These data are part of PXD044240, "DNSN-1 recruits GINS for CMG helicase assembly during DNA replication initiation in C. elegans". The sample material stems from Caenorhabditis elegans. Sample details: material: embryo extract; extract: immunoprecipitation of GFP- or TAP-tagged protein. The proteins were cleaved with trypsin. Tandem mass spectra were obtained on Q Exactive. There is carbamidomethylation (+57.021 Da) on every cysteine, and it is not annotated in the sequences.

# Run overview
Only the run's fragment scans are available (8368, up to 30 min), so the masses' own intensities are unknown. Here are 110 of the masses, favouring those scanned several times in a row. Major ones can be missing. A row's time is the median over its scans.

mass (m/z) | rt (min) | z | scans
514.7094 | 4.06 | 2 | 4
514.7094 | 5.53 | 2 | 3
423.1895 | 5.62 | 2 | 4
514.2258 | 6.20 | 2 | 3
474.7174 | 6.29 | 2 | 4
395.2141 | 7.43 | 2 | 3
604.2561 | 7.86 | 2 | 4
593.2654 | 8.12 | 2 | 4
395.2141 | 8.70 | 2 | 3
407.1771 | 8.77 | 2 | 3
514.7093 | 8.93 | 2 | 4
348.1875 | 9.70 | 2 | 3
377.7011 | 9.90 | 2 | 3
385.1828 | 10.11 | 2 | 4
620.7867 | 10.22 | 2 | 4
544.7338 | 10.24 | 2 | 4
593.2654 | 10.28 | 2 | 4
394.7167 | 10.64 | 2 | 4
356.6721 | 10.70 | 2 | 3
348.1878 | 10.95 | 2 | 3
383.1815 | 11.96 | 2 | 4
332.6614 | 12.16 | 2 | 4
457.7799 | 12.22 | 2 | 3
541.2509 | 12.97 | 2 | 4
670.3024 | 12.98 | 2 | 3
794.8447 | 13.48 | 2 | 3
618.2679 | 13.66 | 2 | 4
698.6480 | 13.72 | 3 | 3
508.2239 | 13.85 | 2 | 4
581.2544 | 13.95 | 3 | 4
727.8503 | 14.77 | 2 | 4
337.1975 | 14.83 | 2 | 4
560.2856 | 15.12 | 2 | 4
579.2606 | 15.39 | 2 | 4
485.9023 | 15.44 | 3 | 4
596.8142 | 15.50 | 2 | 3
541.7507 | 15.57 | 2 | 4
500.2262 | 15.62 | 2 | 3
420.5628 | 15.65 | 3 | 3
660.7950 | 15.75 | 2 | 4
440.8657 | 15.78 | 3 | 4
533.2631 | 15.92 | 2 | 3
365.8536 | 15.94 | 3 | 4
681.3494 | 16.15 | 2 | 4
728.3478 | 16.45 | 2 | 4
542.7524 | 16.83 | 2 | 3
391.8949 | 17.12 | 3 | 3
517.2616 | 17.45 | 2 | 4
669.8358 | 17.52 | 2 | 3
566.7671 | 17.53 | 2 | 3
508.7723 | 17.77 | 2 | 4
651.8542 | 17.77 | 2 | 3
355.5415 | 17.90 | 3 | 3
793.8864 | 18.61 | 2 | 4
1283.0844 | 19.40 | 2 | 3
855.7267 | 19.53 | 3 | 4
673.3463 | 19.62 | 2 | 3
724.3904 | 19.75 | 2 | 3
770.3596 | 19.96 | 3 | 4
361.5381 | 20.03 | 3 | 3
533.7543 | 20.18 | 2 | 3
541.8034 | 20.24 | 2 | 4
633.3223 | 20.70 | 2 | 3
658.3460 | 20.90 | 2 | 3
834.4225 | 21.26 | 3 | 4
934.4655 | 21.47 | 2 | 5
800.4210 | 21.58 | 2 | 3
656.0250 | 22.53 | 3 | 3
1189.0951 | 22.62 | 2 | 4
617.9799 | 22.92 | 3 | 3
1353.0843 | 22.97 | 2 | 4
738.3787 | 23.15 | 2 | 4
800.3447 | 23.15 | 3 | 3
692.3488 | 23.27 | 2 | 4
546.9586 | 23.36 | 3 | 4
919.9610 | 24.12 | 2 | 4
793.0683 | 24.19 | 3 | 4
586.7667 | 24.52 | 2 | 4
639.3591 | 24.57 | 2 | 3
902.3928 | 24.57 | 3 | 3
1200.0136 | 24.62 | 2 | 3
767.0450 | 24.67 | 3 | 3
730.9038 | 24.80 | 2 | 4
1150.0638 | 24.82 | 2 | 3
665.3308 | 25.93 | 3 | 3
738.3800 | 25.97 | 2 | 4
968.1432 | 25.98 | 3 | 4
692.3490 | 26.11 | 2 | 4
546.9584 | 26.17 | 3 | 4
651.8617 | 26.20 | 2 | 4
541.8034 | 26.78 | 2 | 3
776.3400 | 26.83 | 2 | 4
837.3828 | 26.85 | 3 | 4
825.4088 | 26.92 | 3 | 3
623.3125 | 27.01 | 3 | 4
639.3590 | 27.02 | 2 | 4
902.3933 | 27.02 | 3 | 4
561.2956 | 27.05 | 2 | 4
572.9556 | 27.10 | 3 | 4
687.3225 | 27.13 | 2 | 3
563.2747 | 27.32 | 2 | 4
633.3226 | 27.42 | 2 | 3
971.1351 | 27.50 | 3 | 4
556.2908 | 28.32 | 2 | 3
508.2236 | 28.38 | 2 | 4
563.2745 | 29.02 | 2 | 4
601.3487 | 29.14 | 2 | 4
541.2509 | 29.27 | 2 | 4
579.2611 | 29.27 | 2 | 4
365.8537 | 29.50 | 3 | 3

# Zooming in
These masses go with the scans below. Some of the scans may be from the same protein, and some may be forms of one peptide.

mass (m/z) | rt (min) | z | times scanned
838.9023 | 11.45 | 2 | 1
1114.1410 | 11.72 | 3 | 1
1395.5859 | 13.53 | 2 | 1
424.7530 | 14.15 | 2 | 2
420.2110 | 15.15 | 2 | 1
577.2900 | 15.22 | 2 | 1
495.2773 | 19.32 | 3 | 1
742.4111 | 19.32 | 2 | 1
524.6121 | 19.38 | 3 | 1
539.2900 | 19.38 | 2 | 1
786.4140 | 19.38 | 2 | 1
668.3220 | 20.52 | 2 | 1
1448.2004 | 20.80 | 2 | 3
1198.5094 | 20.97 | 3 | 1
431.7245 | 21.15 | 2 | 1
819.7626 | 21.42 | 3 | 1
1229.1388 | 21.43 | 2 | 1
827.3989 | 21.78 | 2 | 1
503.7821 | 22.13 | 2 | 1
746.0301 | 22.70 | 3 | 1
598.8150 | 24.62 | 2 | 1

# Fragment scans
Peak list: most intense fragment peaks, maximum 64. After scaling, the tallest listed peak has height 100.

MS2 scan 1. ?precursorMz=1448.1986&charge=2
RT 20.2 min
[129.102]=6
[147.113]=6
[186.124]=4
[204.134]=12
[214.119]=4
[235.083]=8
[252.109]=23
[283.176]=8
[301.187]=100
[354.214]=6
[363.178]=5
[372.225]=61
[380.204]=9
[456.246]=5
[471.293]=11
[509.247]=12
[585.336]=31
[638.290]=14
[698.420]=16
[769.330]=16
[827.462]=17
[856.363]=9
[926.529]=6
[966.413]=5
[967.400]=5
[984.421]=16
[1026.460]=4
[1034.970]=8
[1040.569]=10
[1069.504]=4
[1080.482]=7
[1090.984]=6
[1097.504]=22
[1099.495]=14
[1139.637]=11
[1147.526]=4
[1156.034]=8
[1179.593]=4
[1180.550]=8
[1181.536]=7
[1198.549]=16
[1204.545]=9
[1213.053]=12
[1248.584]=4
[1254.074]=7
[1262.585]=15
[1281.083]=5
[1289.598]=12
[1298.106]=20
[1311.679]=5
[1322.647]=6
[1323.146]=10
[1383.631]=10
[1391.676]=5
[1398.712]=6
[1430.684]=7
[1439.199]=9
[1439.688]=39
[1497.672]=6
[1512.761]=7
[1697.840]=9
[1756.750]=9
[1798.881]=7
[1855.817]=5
Labelled peaks: {"129.102": "y1-H2O", "147.113": "y1", "186.124": "y2-H2O", "204.134": "y2", "214.119": "int. VN", "235.083": "b2-NH3", "252.109": "b2", "283.176": "y3-H2O", "301.187": "y3", "354.214": "y4-H2O", "363.178": "b3-NH3", "372.225": "y4", "380.204": "b3", "456.246": "int. NVEI", "471.293": "y5", "509.247": "b4", "585.336": "y6", "638.290": "b5", "698.420": "y7", "769.330": "b6", "827.462": "y8", "856.363": "b7", "926.529": "y9", "966.413": "b8-H2O", "967.400": "b8-NH3", "984.421": "b8", "1026.460": "b19-NH3++", "1034.970": "b19++", "1040.569": "y10", "1069.504": "a9", "1080.482": "b9-NH3", "1090.984": "b20-NH3++", "1097.504": "b9", "1099.495": "b20++", "1139.637": "y11", "1147.526": "b21-NH3++", "1156.034": "b21++", "1180.550": "b10-H2O", "1181.536": "b10-NH3", "1198.549": "b10", "1204.545": "b22-NH3++", "1213.053": "b22++", "1254.074": "b23-NH3++", "1262.585": "b23++", "1289.598": "b24-NH3++", "1298.106": "b24++", "1311.679": "y13", "1322.647": "y25++", "1323.146": "y25++ 13C", "1383.631": "b12", "1398.712": "y14", "1439.199": "precursor-H2O++", "1439.688": "precursor-NH3++", "1497.672": "b13", "1512.761": "y15", "1697.840": "y17", "1756.750": "b16", "1798.881": "y18", "1855.817": "b17"}
Top hit: NHKEEMSQLTGQNSGDVNVEINVAPGK
Certainty: 99%

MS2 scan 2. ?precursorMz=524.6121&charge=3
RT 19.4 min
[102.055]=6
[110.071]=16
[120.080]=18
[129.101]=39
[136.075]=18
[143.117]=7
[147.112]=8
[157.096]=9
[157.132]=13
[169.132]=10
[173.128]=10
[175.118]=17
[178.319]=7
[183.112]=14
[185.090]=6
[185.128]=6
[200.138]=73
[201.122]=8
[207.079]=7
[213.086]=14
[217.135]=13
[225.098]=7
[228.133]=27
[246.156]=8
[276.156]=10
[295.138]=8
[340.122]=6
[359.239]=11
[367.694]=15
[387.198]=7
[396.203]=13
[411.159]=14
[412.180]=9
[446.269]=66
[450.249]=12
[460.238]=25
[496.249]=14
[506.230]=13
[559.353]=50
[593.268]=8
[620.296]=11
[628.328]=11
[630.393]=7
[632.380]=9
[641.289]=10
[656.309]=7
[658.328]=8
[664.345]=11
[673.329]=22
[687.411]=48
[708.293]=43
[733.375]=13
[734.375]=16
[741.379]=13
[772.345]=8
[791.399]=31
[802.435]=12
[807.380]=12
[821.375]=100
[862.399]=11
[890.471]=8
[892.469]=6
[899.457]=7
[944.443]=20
Labelled peaks: {"102.055": "imm(E)", "175.118": "y1", "217.135": "a2", "246.156": "y2", "359.239": "y3", "446.269": "y4", "450.249": "y9++", "559.353": "y5", "630.393": "y6", "656.309": "b6-NH3", "664.345": "y13++", "673.329": "b6", "687.411": "y7", "802.435": "y8"}
Top hit: LMKGENPDGALSLAR
Certainty: 99%
Protein: DNA replication complex GINS protein PSF3 (psf-3, Q9BL54)

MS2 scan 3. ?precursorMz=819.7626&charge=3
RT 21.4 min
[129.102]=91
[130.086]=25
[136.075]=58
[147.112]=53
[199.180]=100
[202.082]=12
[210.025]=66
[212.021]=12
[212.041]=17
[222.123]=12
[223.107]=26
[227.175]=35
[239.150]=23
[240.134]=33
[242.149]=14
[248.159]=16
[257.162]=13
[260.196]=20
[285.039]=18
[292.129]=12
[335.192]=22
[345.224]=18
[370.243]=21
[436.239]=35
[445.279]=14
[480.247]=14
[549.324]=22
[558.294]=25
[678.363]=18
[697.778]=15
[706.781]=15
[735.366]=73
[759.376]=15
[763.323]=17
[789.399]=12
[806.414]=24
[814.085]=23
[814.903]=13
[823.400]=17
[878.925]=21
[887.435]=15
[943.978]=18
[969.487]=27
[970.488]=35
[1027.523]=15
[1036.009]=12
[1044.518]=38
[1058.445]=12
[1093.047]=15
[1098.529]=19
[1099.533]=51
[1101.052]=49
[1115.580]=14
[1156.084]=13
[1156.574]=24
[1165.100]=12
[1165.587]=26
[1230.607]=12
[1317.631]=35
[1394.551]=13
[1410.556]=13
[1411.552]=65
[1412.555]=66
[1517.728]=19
Labelled peaks: {"129.102": "y1-H2O", "130.086": "y1-NH3", "147.112": "y1", "239.150": "b2-H2O", "240.134": "b2-NH3", "257.162": "b2", "260.196": "y2", "370.243": "b3", "445.279": "y4", "558.294": "y10++", "759.376": "y14++", "814.085": "precursor-NH3+++", "814.903": "y15-NH3++", "823.400": "y15++", "878.925": "y16-NH3++", "887.435": "y16++", "943.978": "y17++", "1027.523": "y9-NH3", "1036.009": "y19-NH3++", "1044.518": "y19++", "1099.533": "b20++", "1101.052": "y20++", "1115.580": "y10", "1156.084": "b21++", "1156.574": "y21-NH3++", "1165.100": "y21++", "1230.607": "y11", "1317.631": "y12", "1517.728": "y14"}
Top hit: KQISNLQQSISDAEQRGENALK
Certainty: 99%

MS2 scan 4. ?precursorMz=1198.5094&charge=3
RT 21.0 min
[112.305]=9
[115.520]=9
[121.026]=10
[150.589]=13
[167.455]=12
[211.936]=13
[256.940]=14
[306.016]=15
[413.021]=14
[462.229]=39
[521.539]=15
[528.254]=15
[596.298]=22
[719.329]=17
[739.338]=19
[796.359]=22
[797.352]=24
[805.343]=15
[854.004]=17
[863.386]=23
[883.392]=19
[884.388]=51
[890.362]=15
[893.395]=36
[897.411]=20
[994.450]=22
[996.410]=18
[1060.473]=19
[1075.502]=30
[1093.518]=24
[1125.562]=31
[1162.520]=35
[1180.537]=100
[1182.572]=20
Labelled peaks: nothing assigned
Top hit: no confident match

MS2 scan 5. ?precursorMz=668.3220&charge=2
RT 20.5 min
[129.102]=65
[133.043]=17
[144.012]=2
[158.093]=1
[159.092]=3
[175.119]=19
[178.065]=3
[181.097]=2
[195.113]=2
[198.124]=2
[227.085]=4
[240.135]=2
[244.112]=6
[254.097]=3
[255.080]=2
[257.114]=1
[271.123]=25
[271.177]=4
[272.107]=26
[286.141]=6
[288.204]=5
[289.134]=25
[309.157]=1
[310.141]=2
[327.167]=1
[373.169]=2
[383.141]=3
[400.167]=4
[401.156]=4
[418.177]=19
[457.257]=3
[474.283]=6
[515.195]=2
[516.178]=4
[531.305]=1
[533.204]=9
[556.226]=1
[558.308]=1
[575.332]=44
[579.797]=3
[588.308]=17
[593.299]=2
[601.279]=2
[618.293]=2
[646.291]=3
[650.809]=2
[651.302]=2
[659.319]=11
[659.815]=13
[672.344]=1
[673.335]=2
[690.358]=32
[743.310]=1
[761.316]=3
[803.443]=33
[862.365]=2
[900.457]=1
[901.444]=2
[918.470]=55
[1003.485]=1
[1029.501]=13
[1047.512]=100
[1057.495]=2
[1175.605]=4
Labelled peaks: {"133.043": "a1", "158.093": "y1-NH3", "159.092": "imm(W)", "175.119": "y1", "271.123": "b2-H2O", "271.177": "y2-NH3", "272.107": "b2-NH3", "288.204": "y2", "289.134": "b2", "400.167": "b3-H2O", "418.177": "b3", "457.257": "y3-NH3", "474.283": "y3", "515.195": "b4-H2O", "516.178": "b4-NH3", "533.204": "b4", "558.308": "y4-NH3", "575.332": "y4", "579.797": "y9-NH3++", "588.308": "y9++", "618.293": "a5", "646.291": "b5", "659.319": "precursor-H2O++", "659.815": "precursor-NH3++", "672.344": "y5-H2O", "673.335": "y5-NH3", "690.358": "y5", "743.310": "b6-H2O", "761.316": "b6", "803.443": "y6", "862.365": "b7", "900.457": "y7-H2O", "901.444": "y7-NH3", "918.470": "y7", "1029.501": "y8-H2O", "1047.512": "y8", "1175.605": "y9"}
Top hit: CKEDIDTWLR
Certainty: 99%
Protein: DNA replication complex GINS protein PSF3 (psf-3, Q9BL54)

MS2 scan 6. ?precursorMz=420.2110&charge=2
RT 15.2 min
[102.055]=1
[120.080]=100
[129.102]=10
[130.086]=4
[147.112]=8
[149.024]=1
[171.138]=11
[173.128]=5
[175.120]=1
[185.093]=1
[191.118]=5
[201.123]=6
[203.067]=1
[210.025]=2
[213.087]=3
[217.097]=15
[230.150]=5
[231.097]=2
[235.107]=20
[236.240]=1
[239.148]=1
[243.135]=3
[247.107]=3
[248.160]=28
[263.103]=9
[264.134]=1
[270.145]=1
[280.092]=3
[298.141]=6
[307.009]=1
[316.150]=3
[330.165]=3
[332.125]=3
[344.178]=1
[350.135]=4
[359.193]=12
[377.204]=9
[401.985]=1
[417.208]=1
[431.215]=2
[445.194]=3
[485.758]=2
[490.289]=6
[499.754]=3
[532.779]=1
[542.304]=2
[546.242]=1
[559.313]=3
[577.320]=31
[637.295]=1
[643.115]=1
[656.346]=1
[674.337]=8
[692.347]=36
Labelled peaks: {"102.055": "imm(E)", "120.080": "imm(F)", "129.102": "y1-H2O", "130.086": "y1-NH3", "147.112": "y1", "173.128": "int. SL-CO", "201.123": "int. SL", "203.067": "int. DS", "213.087": "int. ET-H2O", "230.150": "y2-H2O", "231.097": "int. ET", "235.107": "a2", "243.135": "int. LE", "248.160": "y2", "263.103": "b2", "298.141": "int. DSL-H2O", "316.150": "int. DSL", "330.165": "int. SLE", "332.125": "b3-H2O", "350.135": "b3", "359.193": "y3-H2O", "377.204": "y3", "431.215": "int. SLET", "445.194": "int. DSLE", "490.289": "y4", "559.313": "y5-H2O", "577.320": "y5", "674.337": "y6-H2O", "692.347": "y6"}
Top hit: FDSLETK
Certainty: 99%
Protein: DNA replication complex GINS protein PSF3 (psf-3, Q9BL54)

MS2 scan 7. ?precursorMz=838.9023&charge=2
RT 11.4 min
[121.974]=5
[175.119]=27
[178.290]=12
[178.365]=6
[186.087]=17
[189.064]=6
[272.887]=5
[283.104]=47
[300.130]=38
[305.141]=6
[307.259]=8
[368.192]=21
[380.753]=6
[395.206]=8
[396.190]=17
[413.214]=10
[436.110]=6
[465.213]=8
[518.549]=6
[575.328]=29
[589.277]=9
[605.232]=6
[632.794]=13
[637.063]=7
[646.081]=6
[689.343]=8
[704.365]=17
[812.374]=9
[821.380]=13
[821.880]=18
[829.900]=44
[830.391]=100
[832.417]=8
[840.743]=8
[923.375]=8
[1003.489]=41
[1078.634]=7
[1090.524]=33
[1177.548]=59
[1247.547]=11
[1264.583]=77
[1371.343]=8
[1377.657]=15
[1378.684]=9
Labelled peaks: {"175.119": "y1", "186.087": "b2", "283.104": "b3-NH3", "300.130": "b3", "395.206": "b4-H2O", "396.190": "b4-NH3", "413.214": "b4", "575.328": "y5", "589.277": "y11++", "632.794": "y12++", "689.343": "y13++", "704.365": "y6", "829.900": "precursor-H2O++", "830.391": "precursor-NH3++", "832.417": "y7", "1003.489": "y9", "1090.524": "y10", "1177.548": "y11", "1247.547": "y12-NH3", "1264.583": "y12", "1377.657": "y13"}
Top hit: QGNLSSSGNQEGSQKR
Certainty: 99%

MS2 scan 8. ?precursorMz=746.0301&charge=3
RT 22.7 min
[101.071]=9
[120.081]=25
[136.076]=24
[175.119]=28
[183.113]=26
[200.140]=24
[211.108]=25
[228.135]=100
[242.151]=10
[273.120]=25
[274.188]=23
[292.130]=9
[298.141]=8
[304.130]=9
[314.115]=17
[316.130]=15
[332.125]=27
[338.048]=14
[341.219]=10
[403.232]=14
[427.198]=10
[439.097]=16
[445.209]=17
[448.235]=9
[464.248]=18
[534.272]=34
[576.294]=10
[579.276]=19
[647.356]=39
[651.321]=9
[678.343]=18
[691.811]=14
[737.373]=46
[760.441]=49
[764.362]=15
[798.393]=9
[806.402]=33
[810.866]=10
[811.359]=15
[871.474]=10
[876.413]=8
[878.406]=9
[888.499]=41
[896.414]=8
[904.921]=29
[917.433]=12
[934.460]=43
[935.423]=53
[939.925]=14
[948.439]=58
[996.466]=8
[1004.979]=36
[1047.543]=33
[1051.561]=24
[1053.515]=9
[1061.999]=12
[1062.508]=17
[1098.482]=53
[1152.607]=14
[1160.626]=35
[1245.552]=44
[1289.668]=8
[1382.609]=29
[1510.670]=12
Labelled peaks: {"101.071": "imm(Q)", "120.081": "imm(F)", "136.076": "imm(Y)", "175.119": "y1", "200.140": "a2", "211.108": "b2-NH3", "228.135": "b2", "242.151": "int. LQ", "341.219": "b3", "448.235": "y3", "576.294": "y4", "691.811": "y11++", "764.362": "y6", "811.359": "y13-NH3++", "876.413": "y14++", "878.406": "y7", "896.414": "y15-NH3++", "904.921": "y15++", "935.423": "y8", "939.925": "y16-NH3++", "948.439": "y16++", "996.466": "y17-NH3++", "1004.979": "y17++", "1061.999": "y18++", "1062.508": "y18++ 13C", "1098.482": "y9", "1245.552": "y10", "1382.609": "y11", "1510.670": "y12"}
Top hit: LNLSGLQQHFYGNGMQLCR
Certainty: 99%
Protein: DNA replication complex GINS protein PSF3 (psf-3, Q9BL54)

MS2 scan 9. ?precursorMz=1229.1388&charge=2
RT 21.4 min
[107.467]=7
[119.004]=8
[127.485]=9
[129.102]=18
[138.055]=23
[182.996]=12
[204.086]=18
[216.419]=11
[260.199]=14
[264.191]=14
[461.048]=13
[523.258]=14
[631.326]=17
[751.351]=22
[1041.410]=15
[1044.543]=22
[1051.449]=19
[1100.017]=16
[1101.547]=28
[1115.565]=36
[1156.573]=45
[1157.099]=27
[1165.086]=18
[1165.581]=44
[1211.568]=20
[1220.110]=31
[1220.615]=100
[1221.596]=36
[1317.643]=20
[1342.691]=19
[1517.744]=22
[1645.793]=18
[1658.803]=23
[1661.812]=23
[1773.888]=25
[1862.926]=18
Same neutral mass as scan 3, at another charge and at about the same time. Shared peaks include scan 3's y2, y10, y12, y14 and y21++.
Labelled peaks: {"129.102": "y1-H2O", "260.199": "y2", "1044.543": "y9", "1115.565": "y10", "1156.573": "y21-NH3++", "1165.086": "y21++", "1165.581": "y21++ 13C", "1220.110": "precursor-H2O++", "1220.615": "precursor-NH3++", "1317.643": "y12", "1342.691": "b12", "1517.744": "y14", "1645.793": "y15", "1773.888": "y16"}
Top hit: KQISNLQQSISDAEQRGENALK
Certainty: 90%

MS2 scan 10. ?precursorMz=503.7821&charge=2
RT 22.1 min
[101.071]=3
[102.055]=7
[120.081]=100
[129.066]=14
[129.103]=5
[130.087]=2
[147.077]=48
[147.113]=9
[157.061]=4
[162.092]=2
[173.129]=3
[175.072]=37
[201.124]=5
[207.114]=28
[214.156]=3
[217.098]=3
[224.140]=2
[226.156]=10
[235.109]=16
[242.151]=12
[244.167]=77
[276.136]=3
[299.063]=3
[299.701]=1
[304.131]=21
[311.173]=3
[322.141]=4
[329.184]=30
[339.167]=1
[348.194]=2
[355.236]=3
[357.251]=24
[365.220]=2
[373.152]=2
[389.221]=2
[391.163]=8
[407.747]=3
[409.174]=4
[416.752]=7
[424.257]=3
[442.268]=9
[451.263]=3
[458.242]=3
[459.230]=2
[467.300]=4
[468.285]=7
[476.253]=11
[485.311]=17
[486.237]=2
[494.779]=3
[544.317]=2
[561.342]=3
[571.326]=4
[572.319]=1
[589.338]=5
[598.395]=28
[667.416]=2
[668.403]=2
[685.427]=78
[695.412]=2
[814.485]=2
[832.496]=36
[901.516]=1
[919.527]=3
Labelled peaks: {"101.071": "imm(Q)", "120.081": "imm(F)", "129.103": "y1-H2O", "130.087": "y1-NH3", "147.077": "a2", "147.113": "y1", "157.061": "b2-H2O", "173.129": "int. SI-CO", "175.072": "b2", "201.124": "int. SI", "207.114": "int. SF-CO", "214.156": "int. IQ-CO", "217.098": "int. SF-H2O", "226.156": "y2-H2O", "235.109": "int. SF", "242.151": "int. IQ", "244.167": "y2", "299.701": "y5++", "304.131": "b3-H2O", "311.173": "int. SIQ-H2O", "322.141": "b3", "329.184": "int. SIQ", "348.194": "int. FSI", "355.236": "int. IQL", "357.251": "y3", "391.163": "b4-H2O", "407.747": "y7-H2O++", "409.174": "b4", "416.752": "y7++", "442.268": "int. SIQL", "451.263": "y8-H2O++", "467.300": "y4-H2O", "468.285": "y4-NH3", "476.253": "int. FSIQ", "485.311": "y4", "494.779": "precursor-H2O++", "598.395": "y5", "667.416": "y6-H2O", "668.403": "y6-NH3", "685.427": "y6", "814.485": "y7-H2O", "832.496": "y7", "901.516": "y8-H2O", "919.527": "y8"}
Top hit: SSFSIQLPK
Certainty: 99%
Protein: DNA replication complex GINS protein PSF3 (psf-3, Q9BL54)

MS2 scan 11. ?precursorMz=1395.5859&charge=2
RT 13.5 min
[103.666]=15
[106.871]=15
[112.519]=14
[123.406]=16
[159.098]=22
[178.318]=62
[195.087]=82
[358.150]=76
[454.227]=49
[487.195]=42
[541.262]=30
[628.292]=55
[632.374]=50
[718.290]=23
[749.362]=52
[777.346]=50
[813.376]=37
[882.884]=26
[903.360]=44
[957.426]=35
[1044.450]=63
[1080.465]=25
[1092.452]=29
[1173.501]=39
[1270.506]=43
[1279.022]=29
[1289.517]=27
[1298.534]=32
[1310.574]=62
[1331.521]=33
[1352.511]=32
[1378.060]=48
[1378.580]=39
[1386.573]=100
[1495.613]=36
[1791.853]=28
Labelled peaks: {"195.087": "b2", "358.150": "b3", "454.227": "y4", "487.195": "b4", "541.262": "y5", "628.292": "y6", "718.290": "b7", "813.376": "y8", "903.360": "b9", "957.426": "y10", "1044.450": "y11", "1080.465": "y22++", "1173.501": "y12", "1270.506": "b26-NH3++", "1279.022": "b26++", "1289.517": "y26-H2O++", "1298.534": "y26++", "1310.574": "y13", "1386.573": "precursor-H2O++", "1495.613": "y15"}
Top hit: GHYESGSGQTSGFGQHESGSGQSSGYSK
Certainty: 99%

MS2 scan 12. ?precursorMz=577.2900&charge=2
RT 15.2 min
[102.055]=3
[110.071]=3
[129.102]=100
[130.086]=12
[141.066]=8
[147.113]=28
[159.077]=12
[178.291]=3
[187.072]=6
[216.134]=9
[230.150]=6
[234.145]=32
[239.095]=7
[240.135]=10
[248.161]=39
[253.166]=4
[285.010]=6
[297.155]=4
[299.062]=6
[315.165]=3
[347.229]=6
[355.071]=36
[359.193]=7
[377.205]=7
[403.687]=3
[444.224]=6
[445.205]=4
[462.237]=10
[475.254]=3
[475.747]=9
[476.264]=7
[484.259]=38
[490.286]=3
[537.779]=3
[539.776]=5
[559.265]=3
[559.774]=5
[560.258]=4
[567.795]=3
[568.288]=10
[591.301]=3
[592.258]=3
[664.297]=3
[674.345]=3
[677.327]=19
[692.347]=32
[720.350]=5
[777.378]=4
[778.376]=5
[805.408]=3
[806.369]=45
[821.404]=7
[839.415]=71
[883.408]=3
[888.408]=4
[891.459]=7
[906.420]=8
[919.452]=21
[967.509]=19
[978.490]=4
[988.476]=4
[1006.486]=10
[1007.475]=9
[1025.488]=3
Compared with scan 6, this peptide measures about 314.16 Da heavier. The peaks in common include that scan's y1, y2, y3, y4 and y6. Moved by the same mass: that scan's b3 to 664.297 (b6 here).
Labelled peaks: {"102.055": "imm(E)", "129.102": "y1-H2O", "130.086": "y1-NH3", "147.113": "y1", "159.077": "a2", "187.072": "b2", "230.150": "y2-H2O", "248.161": "y2", "297.155": "b3-H2O", "315.165": "b3", "359.193": "y3-H2O", "377.205": "y3", "444.224": "b4-H2O", "445.205": "b4-NH3", "462.237": "b4", "475.254": "y8-H2O++", "475.747": "y8-NH3++", "484.259": "y8++", "490.286": "y4", "539.776": "y9-H2O++", "568.288": "precursor-H2O++", "664.297": "b6", "692.347": "y6", "777.378": "b7", "821.404": "y7-H2O", "839.415": "y7", "888.408": "b8-H2O", "906.420": "b8", "967.509": "y8", "1007.475": "b9"}
Top hit: GEKFDSLETK
Certainty: 99%
Protein: DNA replication complex GINS protein PSF3 (psf-3, Q9BL54)

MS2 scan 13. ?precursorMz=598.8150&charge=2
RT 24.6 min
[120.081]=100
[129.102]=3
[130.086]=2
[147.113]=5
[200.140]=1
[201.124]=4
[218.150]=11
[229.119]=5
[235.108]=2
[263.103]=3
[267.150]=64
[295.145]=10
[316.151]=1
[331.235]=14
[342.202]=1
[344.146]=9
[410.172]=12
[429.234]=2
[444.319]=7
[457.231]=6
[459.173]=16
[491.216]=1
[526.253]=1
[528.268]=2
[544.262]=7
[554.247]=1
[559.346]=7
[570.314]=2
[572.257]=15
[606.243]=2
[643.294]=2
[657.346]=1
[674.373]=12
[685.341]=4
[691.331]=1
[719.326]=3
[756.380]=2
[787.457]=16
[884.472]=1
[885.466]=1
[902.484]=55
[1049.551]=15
Labelled peaks: {"120.081": "imm(F)", "129.102": "y1-H2O", "130.086": "y1-NH3", "147.113": "y1", "200.140": "y2-H2O", "201.124": "y2-NH3", "218.150": "y2", "229.119": "int. DL", "235.108": "int. FD-CO", "263.103": "int. FD", "267.150": "a2", "295.145": "b2", "331.235": "y3", "342.202": "int. DII", "344.146": "int. DLD", "410.172": "b3", "444.319": "y4", "457.231": "int. LDDI", "459.173": "int. DLDD", "491.216": "int. FDLD", "559.346": "y5", "657.346": "y6-NH3", "674.373": "y6", "787.457": "y7", "884.472": "y8-H2O", "885.466": "y8-NH3", "902.484": "y8", "1049.551": "y9"}
Top hit: FFDLDDIIAK
Certainty: 99%
Protein: DNA replication complex GINS protein PSF3 (psf-3, Q9BL54)

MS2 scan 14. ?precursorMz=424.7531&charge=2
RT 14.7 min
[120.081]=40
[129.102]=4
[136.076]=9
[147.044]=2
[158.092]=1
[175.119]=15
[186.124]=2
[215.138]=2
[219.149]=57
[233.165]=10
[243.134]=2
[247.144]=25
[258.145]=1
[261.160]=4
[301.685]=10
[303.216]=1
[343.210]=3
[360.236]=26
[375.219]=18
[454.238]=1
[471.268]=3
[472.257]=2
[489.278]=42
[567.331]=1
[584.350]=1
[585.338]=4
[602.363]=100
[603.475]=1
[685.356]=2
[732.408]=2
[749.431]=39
Labelled peaks: {"120.081": "imm(F)", "158.092": "y1-NH3", "175.119": "y1", "186.124": "int. GK", "215.138": "int. LE-CO", "219.149": "a2", "233.165": "int. FL-CO", "243.134": "int. LE", "247.144": "b2", "261.160": "int. FL", "301.685": "y5++", "303.216": "y2", "343.210": "y3-NH3", "360.236": "y3", "375.219": "y6++", "471.268": "y4-H2O", "472.257": "y4-NH3", "584.350": "y5-H2O", "585.338": "y5-NH3", "602.363": "y5", "732.408": "y6-NH3", "749.431": "y6"}
Top hit: VFLEGKR
Certainty: 99%
Protein: DNA replication complex GINS protein PSF3 (psf-3, Q9BL54)

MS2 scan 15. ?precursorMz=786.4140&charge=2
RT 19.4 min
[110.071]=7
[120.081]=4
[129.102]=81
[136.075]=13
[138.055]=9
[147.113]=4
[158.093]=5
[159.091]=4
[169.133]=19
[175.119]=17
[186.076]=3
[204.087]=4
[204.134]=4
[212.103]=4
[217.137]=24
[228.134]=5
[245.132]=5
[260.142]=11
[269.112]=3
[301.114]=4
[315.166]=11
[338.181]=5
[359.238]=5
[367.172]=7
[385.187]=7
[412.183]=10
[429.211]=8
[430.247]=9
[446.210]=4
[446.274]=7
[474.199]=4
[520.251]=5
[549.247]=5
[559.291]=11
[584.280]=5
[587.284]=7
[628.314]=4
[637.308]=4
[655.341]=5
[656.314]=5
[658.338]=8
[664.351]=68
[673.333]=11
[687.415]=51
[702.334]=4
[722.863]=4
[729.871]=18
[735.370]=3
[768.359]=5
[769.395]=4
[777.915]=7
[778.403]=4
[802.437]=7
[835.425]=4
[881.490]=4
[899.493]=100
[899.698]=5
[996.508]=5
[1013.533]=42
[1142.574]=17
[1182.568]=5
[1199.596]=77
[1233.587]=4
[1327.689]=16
The same neutral mass as scan 2, in a different charge state and at about the same time. Shared peaks include that scan's b6, y1, y3, y4, y7, y8 and y13++.
Labelled peaks: {"158.093": "y1-NH3", "175.119": "y1", "212.103": "int. NP", "217.137": "a2", "245.132": "b2", "260.142": "int. MK", "301.114": "int. GEN", "315.166": "int. KGE", "359.238": "y3", "429.211": "int. KGEN", "430.247": "b4", "446.210": "int. MKGE", "446.274": "y4", "559.291": "b5", "655.341": "y13-H2O++", "656.314": "b6-NH3", "664.351": "y13++", "673.333": "b6", "687.415": "y7", "729.871": "y14++", "802.437": "y8", "881.490": "y9-H2O", "899.493": "y9", "996.508": "y10-NH3", "1013.533": "y10", "1142.574": "y11", "1182.568": "y12-NH3", "1199.596": "y12", "1327.689": "y13"}
Top hit: LMKGENPDGALSLAR
Certainty: 99%
Protein: DNA replication complex GINS protein PSF3 (psf-3, Q9BL54)

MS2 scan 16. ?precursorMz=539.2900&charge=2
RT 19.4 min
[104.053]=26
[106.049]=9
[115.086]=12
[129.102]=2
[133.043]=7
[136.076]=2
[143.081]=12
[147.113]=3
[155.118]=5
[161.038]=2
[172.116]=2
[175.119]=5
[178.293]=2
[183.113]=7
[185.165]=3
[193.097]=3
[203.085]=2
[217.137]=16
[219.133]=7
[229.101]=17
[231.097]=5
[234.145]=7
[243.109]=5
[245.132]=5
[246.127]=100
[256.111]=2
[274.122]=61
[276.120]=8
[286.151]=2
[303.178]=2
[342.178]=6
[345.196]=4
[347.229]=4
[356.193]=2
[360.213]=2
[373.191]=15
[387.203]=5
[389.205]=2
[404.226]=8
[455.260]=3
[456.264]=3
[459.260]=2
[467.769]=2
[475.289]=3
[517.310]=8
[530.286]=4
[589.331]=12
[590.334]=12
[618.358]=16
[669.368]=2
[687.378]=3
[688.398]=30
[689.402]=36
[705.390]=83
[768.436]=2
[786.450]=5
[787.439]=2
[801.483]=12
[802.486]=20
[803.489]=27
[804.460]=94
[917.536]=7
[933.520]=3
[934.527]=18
Labelled peaks: {"133.043": "a1", "175.119": "y1", "246.127": "a2", "256.111": "b2-H2O", "274.122": "b2", "286.151": "y2-NH3", "303.178": "y2", "345.196": "a3", "373.191": "b3", "387.203": "y3-NH3", "404.226": "y3", "517.310": "y4", "530.286": "precursor-H2O++", "618.358": "y5", "687.378": "y6-H2O", "705.390": "y6", "786.450": "y7-H2O", "787.439": "y7-NH3", "804.460": "y7", "917.536": "y8"}
Top hit: CLVSTLTQR
Certainty: 99%
Protein: DNA replication complex GINS protein PSF3 (psf-3, Q9BL54)
Likely interfering peptide: AAMIVNQLSK/2 at m/z 537.80, with b2 143.081, y1 147.113, y2 234.145, y3 347.229, y4 475.289, y5 589.331, y6 688.398, y7 801.483

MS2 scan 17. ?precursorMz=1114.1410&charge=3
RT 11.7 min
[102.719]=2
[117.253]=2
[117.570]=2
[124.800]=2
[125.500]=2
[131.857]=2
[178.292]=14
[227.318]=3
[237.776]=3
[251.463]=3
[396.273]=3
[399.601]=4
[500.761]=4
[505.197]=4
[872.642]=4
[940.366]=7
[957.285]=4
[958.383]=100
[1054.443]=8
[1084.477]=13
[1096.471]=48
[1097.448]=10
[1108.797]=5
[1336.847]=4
Labelled peaks: nothing assigned
Top hit: no confident match

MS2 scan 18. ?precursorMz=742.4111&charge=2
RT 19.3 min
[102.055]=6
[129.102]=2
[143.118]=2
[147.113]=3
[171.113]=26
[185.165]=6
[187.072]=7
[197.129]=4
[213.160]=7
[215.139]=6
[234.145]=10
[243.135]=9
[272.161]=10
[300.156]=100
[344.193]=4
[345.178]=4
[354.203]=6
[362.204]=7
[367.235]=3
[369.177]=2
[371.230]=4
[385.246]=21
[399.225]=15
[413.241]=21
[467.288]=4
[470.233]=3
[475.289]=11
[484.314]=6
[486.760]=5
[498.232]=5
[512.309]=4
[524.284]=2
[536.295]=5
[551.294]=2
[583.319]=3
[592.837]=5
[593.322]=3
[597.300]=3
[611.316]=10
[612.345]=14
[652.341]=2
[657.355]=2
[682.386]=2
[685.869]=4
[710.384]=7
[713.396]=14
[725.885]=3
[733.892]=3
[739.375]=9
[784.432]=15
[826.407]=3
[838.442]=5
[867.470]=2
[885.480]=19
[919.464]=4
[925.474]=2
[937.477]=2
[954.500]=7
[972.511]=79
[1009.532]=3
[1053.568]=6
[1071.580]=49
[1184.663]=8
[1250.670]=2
Labelled peaks: {"102.055": "imm(E)", "129.102": "y1-H2O", "143.118": "a2", "147.113": "y1", "171.113": "b2", "185.165": "int. IV-CO", "187.072": "int. GE", "213.160": "int. IV", "215.139": "int. EI-CO", "234.145": "y2", "243.135": "int. EI", "272.161": "a3", "300.156": "b3", "344.193": "y3-H2O", "345.178": "y3-NH3", "362.204": "y3", "385.246": "a4", "399.225": "int. GEIV", "413.241": "b4", "475.289": "y4", "484.314": "a5", "486.760": "y9++", "512.309": "b5", "536.295": "y10++", "592.837": "y11++", "612.345": "y5", "657.355": "y12++", "685.869": "y13++", "713.396": "y6", "733.892": "precursor-NH3++", "784.432": "y7", "867.470": "y8-H2O", "885.480": "y8", "954.500": "y9-H2O", "972.511": "y9", "1009.532": "b10", "1053.568": "y10-H2O", "1071.580": "y10", "1184.663": "y11", "1250.670": "b12"}
Top hit: LGEIVSTATHLQSK
Certainty: 99%
Protein: DNA replication complex GINS protein PSF3 (psf-3, Q9BL54)

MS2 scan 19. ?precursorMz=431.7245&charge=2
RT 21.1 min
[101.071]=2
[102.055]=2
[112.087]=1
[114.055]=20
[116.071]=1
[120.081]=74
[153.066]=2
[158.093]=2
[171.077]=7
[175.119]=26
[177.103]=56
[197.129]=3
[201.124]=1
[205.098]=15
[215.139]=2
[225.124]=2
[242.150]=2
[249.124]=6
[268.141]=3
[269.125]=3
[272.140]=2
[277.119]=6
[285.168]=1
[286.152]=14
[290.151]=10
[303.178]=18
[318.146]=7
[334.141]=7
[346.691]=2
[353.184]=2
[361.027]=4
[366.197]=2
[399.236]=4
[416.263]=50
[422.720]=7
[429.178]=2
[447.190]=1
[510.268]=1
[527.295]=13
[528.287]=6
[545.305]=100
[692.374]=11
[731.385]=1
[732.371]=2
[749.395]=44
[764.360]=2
Labelled peaks: {"101.071": "imm(Q)", "102.055": "imm(E)", "112.087": "imm(R-NH3)", "114.055": "b1", "120.081": "imm(F)", "153.066": "b2-H2O", "158.093": "y1-NH3", "171.077": "b2", "175.119": "y1", "177.103": "int. GF-CO", "205.098": "int. GF", "242.150": "int. IQ", "249.124": "int. FE-CO", "277.119": "int. FE", "285.168": "y2-H2O", "286.152": "y2-NH3", "290.151": "a3", "303.178": "y2", "318.146": "b3", "334.141": "int. GFE", "346.691": "y5++", "366.197": "y6-H2O++", "399.236": "y3-NH3", "416.263": "y3", "422.720": "precursor-H2O++", "429.178": "b4-H2O", "447.190": "b4", "527.295": "y4-H2O", "545.305": "y4", "692.374": "y5", "731.385": "y6-H2O", "732.371": "y6-NH3", "749.395": "y6"}
Top hit: [Acetyl]-AGFEIQR
Certainty: 99%
Protein: DNA replication complex GINS protein PSF3 (psf-3, Q9BL54)

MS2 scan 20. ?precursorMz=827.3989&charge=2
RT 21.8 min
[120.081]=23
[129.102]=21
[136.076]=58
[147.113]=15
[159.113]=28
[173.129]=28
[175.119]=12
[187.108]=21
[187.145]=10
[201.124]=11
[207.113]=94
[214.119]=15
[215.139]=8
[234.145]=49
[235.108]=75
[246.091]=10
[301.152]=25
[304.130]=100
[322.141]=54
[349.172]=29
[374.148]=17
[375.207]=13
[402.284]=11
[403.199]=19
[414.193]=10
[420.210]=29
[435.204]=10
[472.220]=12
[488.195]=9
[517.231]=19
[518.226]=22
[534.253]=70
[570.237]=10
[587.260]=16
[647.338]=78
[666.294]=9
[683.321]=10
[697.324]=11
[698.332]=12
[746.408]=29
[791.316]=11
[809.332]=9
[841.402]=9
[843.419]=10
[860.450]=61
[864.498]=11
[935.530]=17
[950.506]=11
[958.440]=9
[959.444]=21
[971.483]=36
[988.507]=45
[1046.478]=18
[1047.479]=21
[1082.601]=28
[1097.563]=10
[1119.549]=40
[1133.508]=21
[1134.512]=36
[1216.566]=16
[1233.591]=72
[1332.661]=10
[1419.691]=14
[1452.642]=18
Labelled peaks: {"129.102": "y1-H2O", "136.076": "imm(Y)", "147.113": "y1", "159.113": "int. SV-CO", "187.108": "int. SV", "207.113": "a2", "214.119": "int. VN", "234.145": "y2", "235.108": "b2", "246.091": "int. NM", "301.152": "int. SVN", "304.130": "b3-H2O", "322.141": "b3", "349.172": "y3", "374.148": "int. NMQ", "403.199": "b4-H2O", "420.210": "y4", "488.195": "int. NMQN", "518.226": "b5-NH3", "534.253": "y5", "647.338": "y6", "666.294": "b6", "746.408": "y7", "843.419": "y8-NH3", "860.450": "y8", "971.483": "y9-NH3", "988.507": "y9", "1119.549": "y10", "1233.591": "y11", "1332.661": "y12", "1419.691": "y13"}
Top hit: AYSVNMQNVLNADSK
Certainty: 99%
Protein: DNA replication complex GINS protein PSF3 (psf-3, Q9BL54)

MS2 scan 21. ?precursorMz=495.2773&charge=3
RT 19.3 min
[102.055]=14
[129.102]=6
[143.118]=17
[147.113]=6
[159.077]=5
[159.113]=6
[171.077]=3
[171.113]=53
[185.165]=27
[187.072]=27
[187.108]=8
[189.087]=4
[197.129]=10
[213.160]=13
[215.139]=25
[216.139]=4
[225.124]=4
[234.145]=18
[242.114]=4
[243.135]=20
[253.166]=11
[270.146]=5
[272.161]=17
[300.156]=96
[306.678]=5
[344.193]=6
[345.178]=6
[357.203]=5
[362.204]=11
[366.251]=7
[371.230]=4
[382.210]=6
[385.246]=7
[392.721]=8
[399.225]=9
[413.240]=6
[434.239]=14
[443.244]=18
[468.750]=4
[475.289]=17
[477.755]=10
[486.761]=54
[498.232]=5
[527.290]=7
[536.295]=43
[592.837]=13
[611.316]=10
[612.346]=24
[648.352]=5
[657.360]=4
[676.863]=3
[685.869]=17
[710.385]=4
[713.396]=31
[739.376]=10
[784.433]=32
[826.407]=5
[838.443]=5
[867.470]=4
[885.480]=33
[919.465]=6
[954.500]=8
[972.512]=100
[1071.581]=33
The same neutral mass as scan 18, at another charge and at about the same time. Shared peaks include scan 18's y8, y9, y9++, y10, y10++, y11++, y12++ and y13++.
Labelled peaks: {"102.055": "imm(E)", "129.102": "y1-H2O", "143.118": "a2", "147.113": "y1", "159.077": "int. GE-CO", "159.113": "int. VS-CO", "171.077": "int. ST-H2O", "171.113": "b2", "185.165": "int. IV-CO", "187.072": "int. GE", "187.108": "int. VS", "189.087": "int. ST", "213.160": "int. IV", "215.139": "int. EI-CO", "225.124": "int. EI-H2O", "234.145": "y2", "243.135": "int. EI", "272.161": "a3", "300.156": "b3", "306.678": "y5++", "344.193": "y3-H2O", "345.178": "y3-NH3", "357.203": "y6++", "362.204": "y3", "385.246": "a4", "392.721": "y7++", "399.225": "int. GEIV", "413.240": "b4", "434.239": "y8-H2O++", "443.244": "y8++", "475.289": "y4", "477.755": "y9-H2O++", "486.761": "y9++", "527.290": "y10-H2O++", "536.295": "y10++", "592.837": "y11++", "612.346": "y5", "648.352": "y12-H2O++", "657.360": "y12++", "676.863": "y13-H2O++", "685.869": "y13++", "713.396": "y6", "784.433": "y7", "867.470": "y8-H2O", "885.480": "y8", "954.500": "y9-H2O", "972.512": "y9", "1071.581": "y10"}
Top hit: LGEIVSTATHLQSK
Certainty: 99%
Protein: DNA replication complex GINS protein PSF3 (psf-3, Q9BL54)

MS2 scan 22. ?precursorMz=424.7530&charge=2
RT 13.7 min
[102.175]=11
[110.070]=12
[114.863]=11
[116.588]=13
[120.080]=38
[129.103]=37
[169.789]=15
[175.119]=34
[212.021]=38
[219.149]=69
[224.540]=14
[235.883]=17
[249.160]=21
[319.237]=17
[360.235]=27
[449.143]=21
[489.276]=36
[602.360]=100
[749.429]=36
Same precursor as scan 14. Recurring here: scan 14's y1, y5 and y6.
Labelled peaks: {"120.080": "imm(F)", "175.119": "y1", "219.149": "a2", "489.276": "b4", "602.360": "y5", "749.429": "y6"}
Top hit: VFLEGKR
Certainty: 99%
Protein: DNA replication complex GINS protein PSF3 (psf-3, Q9BL54)

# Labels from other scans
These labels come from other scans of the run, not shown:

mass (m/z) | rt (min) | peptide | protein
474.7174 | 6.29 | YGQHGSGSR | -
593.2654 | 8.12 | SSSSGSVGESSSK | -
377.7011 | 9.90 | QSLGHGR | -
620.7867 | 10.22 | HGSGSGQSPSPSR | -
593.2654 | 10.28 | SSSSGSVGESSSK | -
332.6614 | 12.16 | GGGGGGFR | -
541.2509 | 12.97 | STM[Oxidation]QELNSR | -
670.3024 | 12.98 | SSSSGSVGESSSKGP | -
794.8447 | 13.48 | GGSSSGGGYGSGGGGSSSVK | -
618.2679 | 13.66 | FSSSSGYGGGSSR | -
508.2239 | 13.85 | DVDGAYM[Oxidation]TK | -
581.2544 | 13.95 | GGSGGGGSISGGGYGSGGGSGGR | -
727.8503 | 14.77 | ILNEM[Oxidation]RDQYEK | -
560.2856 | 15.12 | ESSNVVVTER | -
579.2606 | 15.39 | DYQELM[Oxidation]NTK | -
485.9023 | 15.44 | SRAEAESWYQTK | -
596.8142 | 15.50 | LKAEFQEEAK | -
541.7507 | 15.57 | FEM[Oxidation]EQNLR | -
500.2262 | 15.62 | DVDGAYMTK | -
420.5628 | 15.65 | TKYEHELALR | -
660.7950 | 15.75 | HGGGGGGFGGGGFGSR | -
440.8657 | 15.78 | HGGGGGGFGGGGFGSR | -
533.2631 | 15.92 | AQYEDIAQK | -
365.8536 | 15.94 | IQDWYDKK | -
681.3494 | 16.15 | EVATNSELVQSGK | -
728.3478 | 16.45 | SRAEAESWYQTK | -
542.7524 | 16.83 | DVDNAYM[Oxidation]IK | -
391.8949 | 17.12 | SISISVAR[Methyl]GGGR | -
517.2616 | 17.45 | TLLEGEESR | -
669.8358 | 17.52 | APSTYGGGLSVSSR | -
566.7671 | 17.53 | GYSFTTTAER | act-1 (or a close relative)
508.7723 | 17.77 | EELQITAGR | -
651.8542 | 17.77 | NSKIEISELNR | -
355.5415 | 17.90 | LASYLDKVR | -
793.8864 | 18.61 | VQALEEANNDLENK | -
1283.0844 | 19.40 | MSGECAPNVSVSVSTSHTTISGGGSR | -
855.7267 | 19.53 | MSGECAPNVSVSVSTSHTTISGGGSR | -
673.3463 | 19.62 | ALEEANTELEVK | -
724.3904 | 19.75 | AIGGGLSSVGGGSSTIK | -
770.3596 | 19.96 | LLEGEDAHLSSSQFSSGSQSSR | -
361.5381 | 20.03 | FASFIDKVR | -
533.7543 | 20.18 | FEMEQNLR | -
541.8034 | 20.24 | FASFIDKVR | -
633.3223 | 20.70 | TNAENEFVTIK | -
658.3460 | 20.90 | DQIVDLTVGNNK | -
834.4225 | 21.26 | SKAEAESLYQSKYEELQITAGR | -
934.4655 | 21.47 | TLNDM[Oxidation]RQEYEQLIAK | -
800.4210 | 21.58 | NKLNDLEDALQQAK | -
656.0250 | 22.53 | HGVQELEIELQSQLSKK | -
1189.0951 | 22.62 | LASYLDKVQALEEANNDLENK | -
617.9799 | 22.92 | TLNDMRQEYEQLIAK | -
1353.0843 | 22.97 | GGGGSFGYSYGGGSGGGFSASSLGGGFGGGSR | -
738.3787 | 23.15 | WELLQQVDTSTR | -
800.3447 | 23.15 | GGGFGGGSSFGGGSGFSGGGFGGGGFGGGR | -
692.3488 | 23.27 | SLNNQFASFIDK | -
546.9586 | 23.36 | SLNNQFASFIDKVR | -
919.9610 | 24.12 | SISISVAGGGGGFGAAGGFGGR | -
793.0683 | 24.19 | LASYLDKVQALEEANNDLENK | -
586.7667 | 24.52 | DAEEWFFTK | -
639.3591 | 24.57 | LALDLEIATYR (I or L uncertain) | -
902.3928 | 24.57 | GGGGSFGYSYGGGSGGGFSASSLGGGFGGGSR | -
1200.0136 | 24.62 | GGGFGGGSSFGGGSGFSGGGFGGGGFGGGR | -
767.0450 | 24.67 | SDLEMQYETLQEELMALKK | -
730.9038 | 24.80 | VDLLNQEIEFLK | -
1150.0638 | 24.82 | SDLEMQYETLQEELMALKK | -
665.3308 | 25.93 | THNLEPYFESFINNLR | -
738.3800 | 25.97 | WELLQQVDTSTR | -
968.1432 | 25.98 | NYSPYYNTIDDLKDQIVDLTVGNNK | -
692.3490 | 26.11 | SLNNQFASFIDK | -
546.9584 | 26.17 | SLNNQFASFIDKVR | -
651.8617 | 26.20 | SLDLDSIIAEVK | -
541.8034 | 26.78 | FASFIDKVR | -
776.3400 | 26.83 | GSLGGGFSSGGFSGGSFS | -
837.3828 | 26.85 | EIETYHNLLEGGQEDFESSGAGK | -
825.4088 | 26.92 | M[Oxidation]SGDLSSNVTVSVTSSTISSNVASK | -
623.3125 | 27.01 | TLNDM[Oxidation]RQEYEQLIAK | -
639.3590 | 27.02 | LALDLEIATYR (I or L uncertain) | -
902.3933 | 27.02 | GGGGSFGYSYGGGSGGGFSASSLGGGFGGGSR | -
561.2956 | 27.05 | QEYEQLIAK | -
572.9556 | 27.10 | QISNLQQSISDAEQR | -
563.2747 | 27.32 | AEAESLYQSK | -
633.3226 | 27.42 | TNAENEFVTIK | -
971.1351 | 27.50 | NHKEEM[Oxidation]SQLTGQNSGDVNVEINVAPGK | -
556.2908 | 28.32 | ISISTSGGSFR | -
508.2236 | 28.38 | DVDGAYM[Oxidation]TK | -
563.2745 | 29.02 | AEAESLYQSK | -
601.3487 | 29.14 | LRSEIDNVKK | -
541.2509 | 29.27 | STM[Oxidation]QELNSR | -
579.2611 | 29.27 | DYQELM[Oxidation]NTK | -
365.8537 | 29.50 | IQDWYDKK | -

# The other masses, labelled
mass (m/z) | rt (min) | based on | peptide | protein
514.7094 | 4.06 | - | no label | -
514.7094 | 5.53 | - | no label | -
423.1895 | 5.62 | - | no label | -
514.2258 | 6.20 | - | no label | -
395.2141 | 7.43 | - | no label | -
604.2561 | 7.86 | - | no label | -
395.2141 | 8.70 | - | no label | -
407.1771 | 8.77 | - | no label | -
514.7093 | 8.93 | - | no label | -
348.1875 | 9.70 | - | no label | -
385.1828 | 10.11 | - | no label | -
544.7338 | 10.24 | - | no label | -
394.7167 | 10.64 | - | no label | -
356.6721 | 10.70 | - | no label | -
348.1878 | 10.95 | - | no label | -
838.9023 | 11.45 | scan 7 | QGNLSSSGNQEGSQKR | -
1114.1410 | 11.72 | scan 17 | no label | -
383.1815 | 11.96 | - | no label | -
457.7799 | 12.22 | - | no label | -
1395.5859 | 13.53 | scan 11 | GHYESGSGQTSGFGQHESGSGQSSGYSK | -
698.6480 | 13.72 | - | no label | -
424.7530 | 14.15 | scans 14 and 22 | VFLEGKR | psf-3
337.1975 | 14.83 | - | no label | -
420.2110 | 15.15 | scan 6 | FDSLETK | psf-3
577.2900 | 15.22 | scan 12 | GEKFDSLETK | psf-3
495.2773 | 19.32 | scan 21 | LGEIVSTATHLQSK | psf-3
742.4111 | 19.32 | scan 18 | LGEIVSTATHLQSK | psf-3
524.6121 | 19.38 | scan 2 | LMKGENPDGALSLAR | psf-3
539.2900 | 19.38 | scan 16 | CLVSTLTQR | psf-3
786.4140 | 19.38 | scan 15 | LMKGENPDGALSLAR | psf-3
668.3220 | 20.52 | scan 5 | CKEDIDTWLR | psf-3
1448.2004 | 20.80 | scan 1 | NHKEEMSQLTGQNSGDVNVEINVAPGK | -
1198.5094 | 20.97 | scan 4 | no label | -
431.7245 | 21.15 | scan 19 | [Acetyl]-AGFEIQR | psf-3
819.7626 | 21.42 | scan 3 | KQISNLQQSISDAEQRGENALK | -
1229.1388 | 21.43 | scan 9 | KQISNLQQSISDAEQRGENALK | -
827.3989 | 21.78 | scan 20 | AYSVNMQNVLNADSK | psf-3
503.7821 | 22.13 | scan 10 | SSFSIQLPK | psf-3
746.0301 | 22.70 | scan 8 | LNLSGLQQHFYGNGMQLCR | psf-3
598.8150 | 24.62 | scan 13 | FFDLDDIIAK | psf-3
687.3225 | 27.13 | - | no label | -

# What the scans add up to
- Scans 2, 5, 6, 8, 10, 12, 13, 14, 15, 16, 18, 19, 20, 21 and 22: 12 peptides of DNA replication complex GINS protein PSF3 (psf-3, Q9BL54). These scans cover residues 2-8, 13-22, 70-93 and 95-178 of its 193 residues.